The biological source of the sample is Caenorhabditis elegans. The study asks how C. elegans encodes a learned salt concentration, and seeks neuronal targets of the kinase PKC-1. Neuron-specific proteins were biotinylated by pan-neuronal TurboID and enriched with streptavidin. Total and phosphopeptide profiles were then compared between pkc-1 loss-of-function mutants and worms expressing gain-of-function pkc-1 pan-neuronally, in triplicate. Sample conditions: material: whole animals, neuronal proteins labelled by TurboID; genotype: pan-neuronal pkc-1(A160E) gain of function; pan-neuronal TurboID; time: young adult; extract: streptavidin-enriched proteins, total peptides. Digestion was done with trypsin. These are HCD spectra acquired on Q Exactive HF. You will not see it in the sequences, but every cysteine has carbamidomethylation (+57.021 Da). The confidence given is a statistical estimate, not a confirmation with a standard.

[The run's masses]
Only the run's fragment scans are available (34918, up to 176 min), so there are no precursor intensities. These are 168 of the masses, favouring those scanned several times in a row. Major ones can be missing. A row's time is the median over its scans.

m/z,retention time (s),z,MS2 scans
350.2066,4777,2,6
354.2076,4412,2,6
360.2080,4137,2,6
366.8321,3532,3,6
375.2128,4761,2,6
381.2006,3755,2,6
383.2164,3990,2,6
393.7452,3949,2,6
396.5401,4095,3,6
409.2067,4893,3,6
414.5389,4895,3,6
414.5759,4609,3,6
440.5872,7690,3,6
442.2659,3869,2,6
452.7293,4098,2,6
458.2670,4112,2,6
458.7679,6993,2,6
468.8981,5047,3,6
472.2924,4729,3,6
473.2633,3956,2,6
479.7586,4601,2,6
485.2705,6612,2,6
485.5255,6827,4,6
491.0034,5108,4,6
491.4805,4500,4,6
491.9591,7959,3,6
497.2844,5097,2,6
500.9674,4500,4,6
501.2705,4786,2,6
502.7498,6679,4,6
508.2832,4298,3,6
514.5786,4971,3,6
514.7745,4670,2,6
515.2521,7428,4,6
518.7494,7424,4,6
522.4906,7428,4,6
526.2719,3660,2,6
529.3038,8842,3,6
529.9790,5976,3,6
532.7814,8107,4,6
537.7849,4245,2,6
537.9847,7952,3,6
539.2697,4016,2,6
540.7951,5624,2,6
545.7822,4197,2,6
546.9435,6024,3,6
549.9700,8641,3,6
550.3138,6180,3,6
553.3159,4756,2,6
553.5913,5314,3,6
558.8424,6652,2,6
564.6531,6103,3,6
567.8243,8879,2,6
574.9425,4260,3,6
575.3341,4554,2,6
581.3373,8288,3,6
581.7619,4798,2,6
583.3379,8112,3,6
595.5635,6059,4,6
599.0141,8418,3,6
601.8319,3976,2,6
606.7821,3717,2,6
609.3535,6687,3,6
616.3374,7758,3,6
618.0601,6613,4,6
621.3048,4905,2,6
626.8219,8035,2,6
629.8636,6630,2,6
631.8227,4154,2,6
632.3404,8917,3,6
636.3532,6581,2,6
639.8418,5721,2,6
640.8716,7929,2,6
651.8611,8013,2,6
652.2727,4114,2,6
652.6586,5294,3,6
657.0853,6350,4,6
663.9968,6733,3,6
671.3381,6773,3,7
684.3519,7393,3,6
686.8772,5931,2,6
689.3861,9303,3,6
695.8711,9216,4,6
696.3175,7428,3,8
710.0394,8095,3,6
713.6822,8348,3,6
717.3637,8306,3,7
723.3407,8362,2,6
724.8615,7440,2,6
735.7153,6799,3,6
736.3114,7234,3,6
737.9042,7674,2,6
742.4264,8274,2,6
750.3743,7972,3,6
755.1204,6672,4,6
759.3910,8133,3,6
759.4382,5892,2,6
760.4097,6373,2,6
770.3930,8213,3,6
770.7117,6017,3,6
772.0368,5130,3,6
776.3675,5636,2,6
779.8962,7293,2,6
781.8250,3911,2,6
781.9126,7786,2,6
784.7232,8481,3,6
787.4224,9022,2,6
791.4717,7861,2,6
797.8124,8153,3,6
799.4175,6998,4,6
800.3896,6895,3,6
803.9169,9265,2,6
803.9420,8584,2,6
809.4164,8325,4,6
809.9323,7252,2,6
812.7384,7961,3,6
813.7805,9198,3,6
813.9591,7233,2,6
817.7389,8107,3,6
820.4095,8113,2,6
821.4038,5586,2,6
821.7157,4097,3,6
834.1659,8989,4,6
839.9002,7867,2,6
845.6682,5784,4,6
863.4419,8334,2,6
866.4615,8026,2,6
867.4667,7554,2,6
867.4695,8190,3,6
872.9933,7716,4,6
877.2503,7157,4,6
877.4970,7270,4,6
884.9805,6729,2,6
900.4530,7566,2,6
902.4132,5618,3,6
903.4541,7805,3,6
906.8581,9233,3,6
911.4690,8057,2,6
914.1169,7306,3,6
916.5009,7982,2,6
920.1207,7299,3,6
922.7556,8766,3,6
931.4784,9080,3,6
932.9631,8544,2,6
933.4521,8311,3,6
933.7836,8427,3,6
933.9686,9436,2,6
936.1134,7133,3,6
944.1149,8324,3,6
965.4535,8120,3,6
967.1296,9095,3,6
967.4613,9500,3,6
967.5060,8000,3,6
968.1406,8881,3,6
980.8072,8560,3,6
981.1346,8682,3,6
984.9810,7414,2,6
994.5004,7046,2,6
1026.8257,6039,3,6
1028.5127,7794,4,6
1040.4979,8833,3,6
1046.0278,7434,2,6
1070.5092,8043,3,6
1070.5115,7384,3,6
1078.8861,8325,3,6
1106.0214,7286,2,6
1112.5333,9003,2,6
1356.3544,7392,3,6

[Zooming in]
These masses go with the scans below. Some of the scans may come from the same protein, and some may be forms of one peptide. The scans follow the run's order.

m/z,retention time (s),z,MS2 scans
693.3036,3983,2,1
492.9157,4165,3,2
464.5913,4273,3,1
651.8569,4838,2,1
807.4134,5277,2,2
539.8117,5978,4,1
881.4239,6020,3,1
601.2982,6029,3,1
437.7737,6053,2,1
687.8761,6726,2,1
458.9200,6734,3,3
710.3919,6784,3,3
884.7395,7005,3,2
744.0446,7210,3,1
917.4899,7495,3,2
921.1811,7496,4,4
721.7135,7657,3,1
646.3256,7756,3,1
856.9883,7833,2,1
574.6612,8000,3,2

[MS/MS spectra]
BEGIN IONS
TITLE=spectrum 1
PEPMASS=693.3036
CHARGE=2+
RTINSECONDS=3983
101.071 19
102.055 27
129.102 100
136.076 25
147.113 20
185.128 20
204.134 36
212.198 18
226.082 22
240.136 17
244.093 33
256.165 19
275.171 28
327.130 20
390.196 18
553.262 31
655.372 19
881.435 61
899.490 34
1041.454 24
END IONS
Top hit: ENTCSLQYDAGK - very strong
Source protein: BPTI/Kunitz inhibitor domain-containing protein (CELE_T21D12.12, O16784)
Fragment matches: 101.071 -> Q immonium, 102.055 -> a1, 129.102 -> y1-H2O, 136.076 -> Y immonium, 147.113 -> y1, 204.134 -> y2, 226.082 -> b2-H2O, 244.093 -> b2, 275.171 -> y3, 327.130 -> b3-H2O, 390.196 -> y4, 553.262 -> y5, 881.435 -> y8

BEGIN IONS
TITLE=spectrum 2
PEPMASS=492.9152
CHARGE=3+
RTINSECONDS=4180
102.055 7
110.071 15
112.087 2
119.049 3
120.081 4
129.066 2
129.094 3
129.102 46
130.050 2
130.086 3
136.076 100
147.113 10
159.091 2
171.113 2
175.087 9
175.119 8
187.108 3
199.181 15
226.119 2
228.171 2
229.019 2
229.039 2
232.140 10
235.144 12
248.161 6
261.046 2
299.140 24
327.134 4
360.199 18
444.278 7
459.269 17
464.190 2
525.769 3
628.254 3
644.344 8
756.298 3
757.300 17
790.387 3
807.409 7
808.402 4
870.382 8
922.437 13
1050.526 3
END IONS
Top hit: YYVKDYGQVQGR as its M+1 isotope - very strong
Source protein: cathepsin X (cpz-2, P92005)
Fragment matches: 112.087 -> R-NH3 immonium, 136.076 -> Y immonium, 175.119 -> y1, 228.171 -> int. VK, 232.140 -> y2, 299.140 -> a2, 327.134 -> b2, 360.199 -> y3, 459.269 -> y4, 525.769 -> y9++, 644.344 -> y6, 790.387 -> y7-NH3, 807.409 -> y7, 922.437 -> y8, 1050.526 -> y9

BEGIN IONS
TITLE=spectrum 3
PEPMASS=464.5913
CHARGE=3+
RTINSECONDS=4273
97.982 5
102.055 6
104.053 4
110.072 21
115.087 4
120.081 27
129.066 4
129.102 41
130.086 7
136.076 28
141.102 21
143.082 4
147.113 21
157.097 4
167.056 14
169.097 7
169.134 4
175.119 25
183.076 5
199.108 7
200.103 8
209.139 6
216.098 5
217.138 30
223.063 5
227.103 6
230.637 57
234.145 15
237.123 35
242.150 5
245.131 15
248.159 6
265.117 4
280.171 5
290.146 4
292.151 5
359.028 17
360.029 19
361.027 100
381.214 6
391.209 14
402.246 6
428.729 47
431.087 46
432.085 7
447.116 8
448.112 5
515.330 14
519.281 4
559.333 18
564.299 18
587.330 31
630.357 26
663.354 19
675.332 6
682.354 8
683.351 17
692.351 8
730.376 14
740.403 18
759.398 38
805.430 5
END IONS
Top hit: FRSPVLQTNTTK - strong
Source protein: Isocitrate dehydrogenase [NAD] subunit, mitochondrial (idhg-1, Q20049)
Fragment matches: 120.081 -> F immonium, 129.102 -> y1-H2O, 130.086 -> y1-NH3, 147.113 -> y1, 248.159 -> y2, 391.209 -> b3, 559.333 -> a5, 564.299 -> y5, 587.330 -> b5, 675.332 -> y6-NH3, 692.351 -> y6

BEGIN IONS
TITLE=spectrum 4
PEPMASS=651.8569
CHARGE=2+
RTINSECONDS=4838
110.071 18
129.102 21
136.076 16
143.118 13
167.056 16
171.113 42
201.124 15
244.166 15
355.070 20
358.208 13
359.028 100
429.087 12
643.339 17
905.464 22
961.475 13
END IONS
Top hit: VAVQYVDVANPK - strong
Source protein: mRNA export factor rae-1 (rae-1, Q93454)
Fragment matches: 129.102 -> y1-H2O, 136.076 -> Y immonium, 143.118 -> a2, 171.113 -> b2, 244.166 -> y2, 358.208 -> y3, 643.339 -> y6, 905.464 -> y8

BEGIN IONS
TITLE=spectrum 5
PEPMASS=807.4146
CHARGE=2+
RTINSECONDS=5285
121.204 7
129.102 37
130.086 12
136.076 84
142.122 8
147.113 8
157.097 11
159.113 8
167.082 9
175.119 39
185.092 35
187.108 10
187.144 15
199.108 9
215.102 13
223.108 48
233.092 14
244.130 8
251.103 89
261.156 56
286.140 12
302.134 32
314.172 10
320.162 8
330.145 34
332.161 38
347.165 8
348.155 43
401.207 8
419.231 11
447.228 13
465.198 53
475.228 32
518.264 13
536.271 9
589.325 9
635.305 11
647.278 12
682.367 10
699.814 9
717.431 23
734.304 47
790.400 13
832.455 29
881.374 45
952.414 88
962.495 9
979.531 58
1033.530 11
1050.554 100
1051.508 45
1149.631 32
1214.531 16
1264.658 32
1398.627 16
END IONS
Top hit: YSVDVAFDKTNINK - very strong
Source protein: Large ribosomal subunit protein eL27 (rpl-27, P91914)
Fragment matches: 129.102 -> y1-H2O, 130.086 -> y1-NH3, 136.076 -> Y immonium, 147.113 -> y1, 159.113 -> int. SV-CO, 187.108 -> int. SV, 215.102 -> int. VD, 223.108 -> a2, 233.092 -> b2-H2O, 244.130 -> y2-NH3, 251.103 -> b2, 261.156 -> y2, 286.140 -> int. DVA, 302.134 -> int. SVD, 314.172 -> int. VDV, 332.161 -> b3-H2O, 465.198 -> b4, 589.325 -> y5, 635.305 -> b6, 682.367 -> y12++, 717.431 -> y6, 832.455 -> y7, 962.495 -> y8-NH3, 979.531 -> y8, 1033.530 -> y9-NH3, 1050.554 -> y9, 1149.631 -> y10, 1264.658 -> y11
Likely interfering peptide: ITPSYVAFSGDQGDR (2+), giving 175.119 -> y1, 347.165 -> y3, 475.228 -> y4, 647.278 -> y6, 734.304 -> y7, 881.374 -> y8, 952.414 -> y9, 1398.627 -> y13

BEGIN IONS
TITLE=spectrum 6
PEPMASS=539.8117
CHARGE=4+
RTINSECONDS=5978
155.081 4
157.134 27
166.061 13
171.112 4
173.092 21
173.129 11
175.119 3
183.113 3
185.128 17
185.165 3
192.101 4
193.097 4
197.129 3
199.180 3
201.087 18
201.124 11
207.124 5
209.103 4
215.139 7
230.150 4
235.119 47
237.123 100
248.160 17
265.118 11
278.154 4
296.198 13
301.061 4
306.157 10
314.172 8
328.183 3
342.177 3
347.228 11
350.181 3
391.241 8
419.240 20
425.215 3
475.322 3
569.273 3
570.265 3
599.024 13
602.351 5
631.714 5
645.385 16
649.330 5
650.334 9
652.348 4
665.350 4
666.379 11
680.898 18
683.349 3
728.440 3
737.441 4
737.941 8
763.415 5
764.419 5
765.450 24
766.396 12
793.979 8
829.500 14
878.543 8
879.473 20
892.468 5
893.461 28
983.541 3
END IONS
Top hit: TYPHAIIAGIDRYPLKVTK - very strong
Source protein: Large ribosomal subunit protein eL27 (rpl-27, P91914)
Fragment matches: 230.150 -> y2-H2O, 237.123 -> a2, 248.160 -> y2, 265.118 -> b2, 306.157 -> int. PHA, 342.177 -> b6++, 347.228 -> y3, 419.240 -> int. PHAI, 475.322 -> y4, 570.265 -> b5, 599.024 -> y16+++, 645.385 -> y11++, 680.898 -> y12++, 683.349 -> b6, 728.440 -> y13-H2O++, 737.441 -> y13++, 793.979 -> y14++, 829.500 -> y15++

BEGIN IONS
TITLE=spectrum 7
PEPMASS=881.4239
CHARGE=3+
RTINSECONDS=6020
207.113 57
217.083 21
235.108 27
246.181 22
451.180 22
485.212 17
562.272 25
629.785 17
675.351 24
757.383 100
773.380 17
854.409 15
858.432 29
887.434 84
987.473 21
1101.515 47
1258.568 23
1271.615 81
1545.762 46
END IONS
Top hit: YQNRIPDPCNIGLNETPEIENR - strong
Source protein: ATP synthase subunit d, mitochondrial (atp-5, Q17763)
Fragment matches: 562.272 -> b4, 629.785 -> b10++, 675.351 -> b5, 757.383 -> y6, 858.432 -> y7, 887.434 -> b7, 987.473 -> y8, 1101.515 -> y9, 1258.568 -> b10, 1271.615 -> y11

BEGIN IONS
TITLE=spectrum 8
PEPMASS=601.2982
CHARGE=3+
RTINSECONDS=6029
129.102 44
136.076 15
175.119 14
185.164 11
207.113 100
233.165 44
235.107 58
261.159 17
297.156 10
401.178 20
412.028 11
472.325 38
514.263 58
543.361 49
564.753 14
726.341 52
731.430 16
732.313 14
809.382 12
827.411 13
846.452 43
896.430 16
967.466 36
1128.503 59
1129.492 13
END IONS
Top hit: REDLPDTEDGMAILAR - very strong
Source protein: V-type proton ATPase 21 kDa proteolipid subunit c'' (vha-4, G5EDB8)
Fragment matches: 175.119 -> y1, 297.156 -> b5-H2O++, 401.178 -> b3, 472.325 -> y4, 514.263 -> b4, 543.361 -> y5, 726.341 -> b6, 731.430 -> y7, 809.382 -> b7-H2O, 846.452 -> y8

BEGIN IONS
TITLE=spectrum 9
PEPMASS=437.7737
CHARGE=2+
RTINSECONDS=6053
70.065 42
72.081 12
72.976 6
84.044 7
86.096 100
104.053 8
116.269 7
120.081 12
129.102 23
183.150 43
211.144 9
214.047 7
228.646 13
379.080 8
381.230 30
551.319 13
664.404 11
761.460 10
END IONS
Top hit: IPIGIFSK - strong
Source protein: Leucine-rich repeat protein soc-2 (soc-2, Q22875)
Fragment matches: 70.065 -> P immonium, 86.096 -> L/I immonium, 120.081 -> F immonium, 129.102 -> y1-H2O, 183.150 -> a2, 211.144 -> b2, 381.230 -> y7++, 551.319 -> y5, 664.404 -> y6, 761.460 -> y7

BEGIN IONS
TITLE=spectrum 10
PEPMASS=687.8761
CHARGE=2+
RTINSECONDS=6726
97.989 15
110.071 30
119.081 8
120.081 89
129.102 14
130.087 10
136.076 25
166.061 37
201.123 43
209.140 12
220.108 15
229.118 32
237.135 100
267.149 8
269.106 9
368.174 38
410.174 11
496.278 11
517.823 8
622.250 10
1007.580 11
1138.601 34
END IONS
Top hit: VHMVAIDIFTTK - strong
Source protein: Eukaryotic translation initiation factor 5A-1 (iff-1, P34563)
Fragment matches: 110.071 -> H immonium, 120.081 -> F immonium, 129.102 -> y1-H2O, 130.087 -> y1-NH3, 201.123 -> int. ID-CO, 209.140 -> a2, 229.118 -> int. ID, 237.135 -> b2, 269.106 -> int. HM, 368.174 -> b3, 496.278 -> y4, 1007.580 -> y9, 1138.601 -> y10

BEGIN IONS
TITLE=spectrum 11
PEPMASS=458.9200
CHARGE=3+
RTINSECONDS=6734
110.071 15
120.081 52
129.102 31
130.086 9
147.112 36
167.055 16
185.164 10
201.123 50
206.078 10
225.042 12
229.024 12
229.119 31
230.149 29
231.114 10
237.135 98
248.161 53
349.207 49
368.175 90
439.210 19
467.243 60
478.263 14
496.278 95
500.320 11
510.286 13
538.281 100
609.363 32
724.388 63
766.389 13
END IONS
Same neutral mass as scan 10, in a different charge state and at about the same time. Recurring here: that scan's b2, b3 and y4.
Top hit: VHMVAIDIFTTK - very strong
Source protein: Eukaryotic translation initiation factor 5A-1 (iff-1, P34563)
Fragment matches: 110.071 -> H immonium, 120.081 -> F immonium, 129.102 -> y1-H2O, 130.086 -> y1-NH3, 147.112 -> y1, 201.123 -> int. ID-CO, 229.119 -> int. ID, 230.149 -> y2-H2O, 231.114 -> int. MV, 237.135 -> b2, 248.161 -> y2, 349.207 -> y3, 368.175 -> b3, 439.210 -> int. HMVA, 467.243 -> b4, 478.263 -> y4-H2O, 496.278 -> y4, 510.286 -> a5, 538.281 -> b5, 609.363 -> y5, 724.388 -> y6, 766.389 -> b7

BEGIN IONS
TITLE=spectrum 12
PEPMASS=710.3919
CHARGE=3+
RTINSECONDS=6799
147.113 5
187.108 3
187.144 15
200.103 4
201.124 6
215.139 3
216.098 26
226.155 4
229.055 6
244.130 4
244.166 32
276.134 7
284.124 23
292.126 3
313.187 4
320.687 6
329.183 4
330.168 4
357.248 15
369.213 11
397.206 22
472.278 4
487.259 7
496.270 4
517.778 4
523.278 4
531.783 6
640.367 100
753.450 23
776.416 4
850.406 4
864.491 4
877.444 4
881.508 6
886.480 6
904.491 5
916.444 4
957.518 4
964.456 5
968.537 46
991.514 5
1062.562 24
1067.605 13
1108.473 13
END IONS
Top hit: VKGVSGTFQSAVSQLPADLPK - very strong
Source protein: ATP synthase subunit d, mitochondrial (atp-5, Q17763)
Fragment matches: 147.113 -> y1, 187.108 -> int. VS, 216.098 -> int. QS, 226.155 -> y2-H2O, 244.130 -> int. GVS, 244.166 -> y2, 276.134 -> int. FQ, 284.124 -> int. PAD, 320.687 -> y6++, 329.183 -> int. SQL, 357.248 -> y3, 397.206 -> int. LPAD, 472.278 -> y4, 487.259 -> b10-H2O++, 496.270 -> b10++, 523.278 -> b11-NH3++, 531.783 -> b11++, 640.367 -> y6, 753.450 -> y7, 864.491 -> y8-NH3, 881.508 -> y8, 886.480 -> b9-H2O, 904.491 -> b9, 968.537 -> y9, 991.514 -> b10, 1062.562 -> b11, 1067.605 -> y10

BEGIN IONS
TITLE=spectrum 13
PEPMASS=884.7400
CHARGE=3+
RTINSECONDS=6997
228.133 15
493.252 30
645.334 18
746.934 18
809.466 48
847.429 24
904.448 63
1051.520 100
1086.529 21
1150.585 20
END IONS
Top hit: NQHIPVYCGSCWVFGTTGALNDR - strong
Source protein: cathepsin X (cpz-2, P92005)
Fragment matches: 228.133 -> int. LN, 493.252 -> b4, 645.334 -> y6, 847.429 -> y8, 904.448 -> y9, 1051.520 -> y10, 1150.585 -> y11

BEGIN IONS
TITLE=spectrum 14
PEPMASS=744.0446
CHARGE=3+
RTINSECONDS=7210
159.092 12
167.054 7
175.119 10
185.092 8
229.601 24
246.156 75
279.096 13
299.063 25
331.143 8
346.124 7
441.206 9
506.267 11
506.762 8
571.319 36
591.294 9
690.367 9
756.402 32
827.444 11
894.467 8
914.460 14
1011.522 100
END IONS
Top hit: LGCFLVTEDALPSAGQPLDAR - very strong
Source protein: Large ribosomal subunit protein uL3m (mrps-18C, P49404)
Fragment matches: 175.119 -> y1, 185.092 -> int. PS, 246.156 -> y2, 331.143 -> b3, 346.124 -> int. TED, 506.267 -> y10++, 571.319 -> y5, 591.294 -> b5, 690.367 -> b6, 756.402 -> y7, 827.444 -> y8, 914.460 -> y9, 1011.522 -> y10

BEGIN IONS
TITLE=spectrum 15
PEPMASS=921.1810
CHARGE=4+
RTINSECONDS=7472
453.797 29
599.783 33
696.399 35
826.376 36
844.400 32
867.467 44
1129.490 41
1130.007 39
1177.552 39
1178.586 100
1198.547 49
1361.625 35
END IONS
Top hit: WPMTQLSPQEIIDCN[Deamidated]GKGNCQGGEIGNVLEHAK - weak; alternatively WPMTQLSPQEIIDCNGKGN[Deamidated]CQGGEIGNVLEHAK - very weak
Source protein: cathepsin X (cpz-2, P92005), if the peptide is right
Fragment matches (top candidate): 696.399 -> y6, 826.376 -> b7-H2O, 844.400 -> b7, 867.467 -> y8, 1129.490 -> y21++, 1198.547 -> b10

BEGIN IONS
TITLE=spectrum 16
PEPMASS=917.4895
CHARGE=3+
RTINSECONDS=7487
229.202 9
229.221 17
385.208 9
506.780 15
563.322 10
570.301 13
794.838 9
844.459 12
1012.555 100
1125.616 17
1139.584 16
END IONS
Top hit: SGVAPEKIEEVIGGCVLPAGLGQNVTR - weak
Source protein: Acetyl-CoA C-acetyltransferase (CELE_T02G5.7, Q22101), if the peptide is right
Fragment matches: 506.780 -> y10++, 563.322 -> y11++, 570.301 -> b11++, 844.459 -> y8, 1012.555 -> y10, 1139.584 -> b11

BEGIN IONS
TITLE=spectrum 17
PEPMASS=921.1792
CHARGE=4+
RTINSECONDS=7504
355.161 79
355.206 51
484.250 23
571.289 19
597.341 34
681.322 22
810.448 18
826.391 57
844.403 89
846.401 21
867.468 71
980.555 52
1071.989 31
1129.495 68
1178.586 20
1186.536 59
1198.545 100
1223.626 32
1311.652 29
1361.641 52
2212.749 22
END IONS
Top hit: WPMTQLSPQEIIDCN[Deamidated]GKGNCQGGEIGNVLEHAK - moderate; alternatively WPMTQLSPQEIIDCNGKGN[Deamidated]CQGGEIGNVLEHAK - very weak
Source protein: cathepsin X (cpz-2, P92005)
Fragment matches (top candidate): 355.161 -> int. PQE, 355.206 -> y3, 484.250 -> y4, 571.289 -> int. PMTQL, 597.341 -> y5, 810.448 -> y7, 826.391 -> b7-H2O, 844.403 -> b7, 867.468 -> y8, 980.555 -> y9, 1071.989 -> y20++, 1129.495 -> y21++, 1198.545 -> b10, 1223.626 -> y12, 1311.652 -> b11

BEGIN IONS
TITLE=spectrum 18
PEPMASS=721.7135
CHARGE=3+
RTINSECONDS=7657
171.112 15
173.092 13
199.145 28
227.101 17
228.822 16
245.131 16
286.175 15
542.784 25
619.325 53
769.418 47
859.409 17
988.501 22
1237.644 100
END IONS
Top hit: LGENNLTAIPEEIGHLDSLK - weak
Source protein: Leucine-rich repeat protein soc-2 (soc-2, Q22875), if the peptide is right
Fragment matches: 171.112 -> b2, 173.092 -> int. TA, 227.101 -> int. PE, 286.175 -> int. LTA, 619.325 -> y11++, 769.418 -> y7, 988.501 -> y18-NH3++, 1237.644 -> y11

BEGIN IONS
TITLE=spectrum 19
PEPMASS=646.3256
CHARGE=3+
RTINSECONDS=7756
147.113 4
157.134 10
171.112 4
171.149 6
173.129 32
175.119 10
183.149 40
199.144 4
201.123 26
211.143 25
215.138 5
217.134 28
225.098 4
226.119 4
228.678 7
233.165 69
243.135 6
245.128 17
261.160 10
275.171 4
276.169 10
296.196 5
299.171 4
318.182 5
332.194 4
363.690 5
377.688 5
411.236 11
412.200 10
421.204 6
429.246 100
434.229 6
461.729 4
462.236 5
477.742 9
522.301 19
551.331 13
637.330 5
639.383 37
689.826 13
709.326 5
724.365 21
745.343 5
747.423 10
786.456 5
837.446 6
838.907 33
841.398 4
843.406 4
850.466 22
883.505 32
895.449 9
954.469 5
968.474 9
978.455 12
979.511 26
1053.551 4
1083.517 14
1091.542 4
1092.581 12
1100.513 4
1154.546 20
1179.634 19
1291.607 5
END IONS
Top hit: FLGLQSHADMISDSLFR - very strong
Source protein: Isocitrate dehydrogenase [NAD] subunit, mitochondrial (idhg-1, Q20049)
Fragment matches: 175.119 -> y1, 233.165 -> a2, 261.160 -> b2, 299.171 -> int. GLQ, 318.182 -> b3, 522.301 -> y4, 637.330 -> y5, 689.826 -> y12++, 724.365 -> y6, 745.343 -> y13-NH3++, 837.446 -> y7, 838.907 -> y15++, 895.449 -> y16++, 968.474 -> y8, 1083.517 -> y9, 1100.513 -> b10, 1154.546 -> y10, 1291.607 -> y11
Likely interfering peptide: LPIGYWHSVPFPIPGAGK (3+), giving 147.113 -> y1, 211.143 -> b2, 275.171 -> y3, 332.194 -> y4, 429.246 -> y5, 639.383 -> y7, 786.456 -> y8, 883.505 -> y9, 1053.551 -> b9

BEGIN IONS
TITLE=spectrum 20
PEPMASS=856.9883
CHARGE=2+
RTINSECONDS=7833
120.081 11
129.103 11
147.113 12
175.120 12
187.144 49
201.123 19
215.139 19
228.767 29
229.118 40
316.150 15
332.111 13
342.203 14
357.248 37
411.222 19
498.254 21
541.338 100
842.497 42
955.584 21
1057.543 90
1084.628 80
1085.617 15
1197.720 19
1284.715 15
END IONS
Top hit: LDLSSIEITSIPSPIK - very strong
Source protein: Leucine-rich repeat protein soc-2 (soc-2, Q22875)
Fragment matches: 129.103 -> y1-H2O, 147.113 -> y1, 187.144 -> int. IT-CO, 201.123 -> a2, 215.139 -> int. IT, 229.118 -> b2, 316.150 -> int. DLS, 342.203 -> b3, 357.248 -> y3, 411.222 -> b4-H2O, 498.254 -> b5-H2O, 541.338 -> y5, 842.497 -> y8, 955.584 -> y9, 1084.628 -> y10, 1197.720 -> y11

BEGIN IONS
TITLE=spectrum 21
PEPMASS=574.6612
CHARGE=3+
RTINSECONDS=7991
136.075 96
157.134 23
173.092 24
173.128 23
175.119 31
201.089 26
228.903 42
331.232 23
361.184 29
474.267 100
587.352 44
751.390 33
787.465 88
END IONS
Top hit: VVHFGPNLASLLIADR - strong
Source protein: EIF3k (CELE_T16G1.9, Q9U367)
Fragment matches: 175.119 -> y1, 361.184 -> y3, 474.267 -> y4, 587.352 -> y5, 751.390 -> b7, 787.465 -> y7

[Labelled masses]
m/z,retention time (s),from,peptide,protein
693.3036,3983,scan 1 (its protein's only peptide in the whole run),ENTCSLQYDAGK,BPTI/Kunitz inhibitor domain-containing protein (O16784) (rests on one peptide)
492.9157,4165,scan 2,YYVKDYGQVQGR as its M+1 isotope,cpz-2
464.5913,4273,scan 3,FRSPVLQTNTTK,idhg-1
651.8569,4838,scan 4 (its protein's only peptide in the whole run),VAVQYVDVANPK,rae-1 (rests on one peptide)
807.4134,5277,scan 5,YSVDVAFDKTNINK,rpl-27
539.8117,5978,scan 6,TYPHAIIAGIDRYPLKVTK,rpl-27
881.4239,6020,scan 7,YQNRIPDPCNIGLNETPEIENR,atp-5
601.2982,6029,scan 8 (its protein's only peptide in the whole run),REDLPDTEDGMAILAR,vha-4 (rests on one peptide)
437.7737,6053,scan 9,IPIGIFSK,soc-2
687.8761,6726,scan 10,VHMVAIDIFTTK,iff-1
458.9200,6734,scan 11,VHMVAIDIFTTK,iff-1
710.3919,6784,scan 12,VKGVSGTFQSAVSQLPADLPK,atp-5
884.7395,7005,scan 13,NQHIPVYCGSCWVFGTTGALNDR,cpz-2
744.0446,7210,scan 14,LGCFLVTEDALPSAGQPLDAR,mrps-18C
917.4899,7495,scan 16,SGVAPEKIEEVIGGCVLPAGLGQNVTR (uncertain),"Acetyl-CoA C-acetyltransferase (Q22101), if the peptide is right"
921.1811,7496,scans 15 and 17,WPMTQLSPQEIIDCN[Deamidated]GKGNCQGGEIGNVLEHAK (uncertain),cpz-2
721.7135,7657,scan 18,LGENNLTAIPEEIGHLDSLK (uncertain),"soc-2, if the peptide is right"
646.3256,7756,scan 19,FLGLQSHADMISDSLFR,idhg-1
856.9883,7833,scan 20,LDLSSIEITSIPSPIK,soc-2
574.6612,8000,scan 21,VVHFGPNLASLLIADR,EIF3k (Q9U367)

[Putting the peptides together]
- Scans 2, 13 and 17: 3 peptides of cathepsin X (cpz-2, P92005). These scans cover residues 241-263, 272-304 and 346-357 of its 467 residues. Scan 15 may belong here too.
- Scans 3 and 19: 2 peptides of Isocitrate dehydrogenase [NAD] subunit, mitochondrial (idhg-1, Q20049). These scans cover residues 33-44 and 340-356 of its 396 residues.
- Scans 5 and 6: 2 peptides of Large ribosomal subunit protein eL27 (rpl-27, P91914). These scans cover residues 37-55 and 85-98 of its 136 residues.
- Scans 7 and 12: 2 peptides of ATP synthase subunit d, mitochondrial (atp-5, Q17763). These scans cover residues 33-53 and 154-175 of its 191 residues.
- Scans 9 and 20: 2 peptides of Leucine-rich repeat protein soc-2 (soc-2, Q22875). These scans cover residues 78-93 and 343-350 of its 559 residues. Scan 18 may belong here too.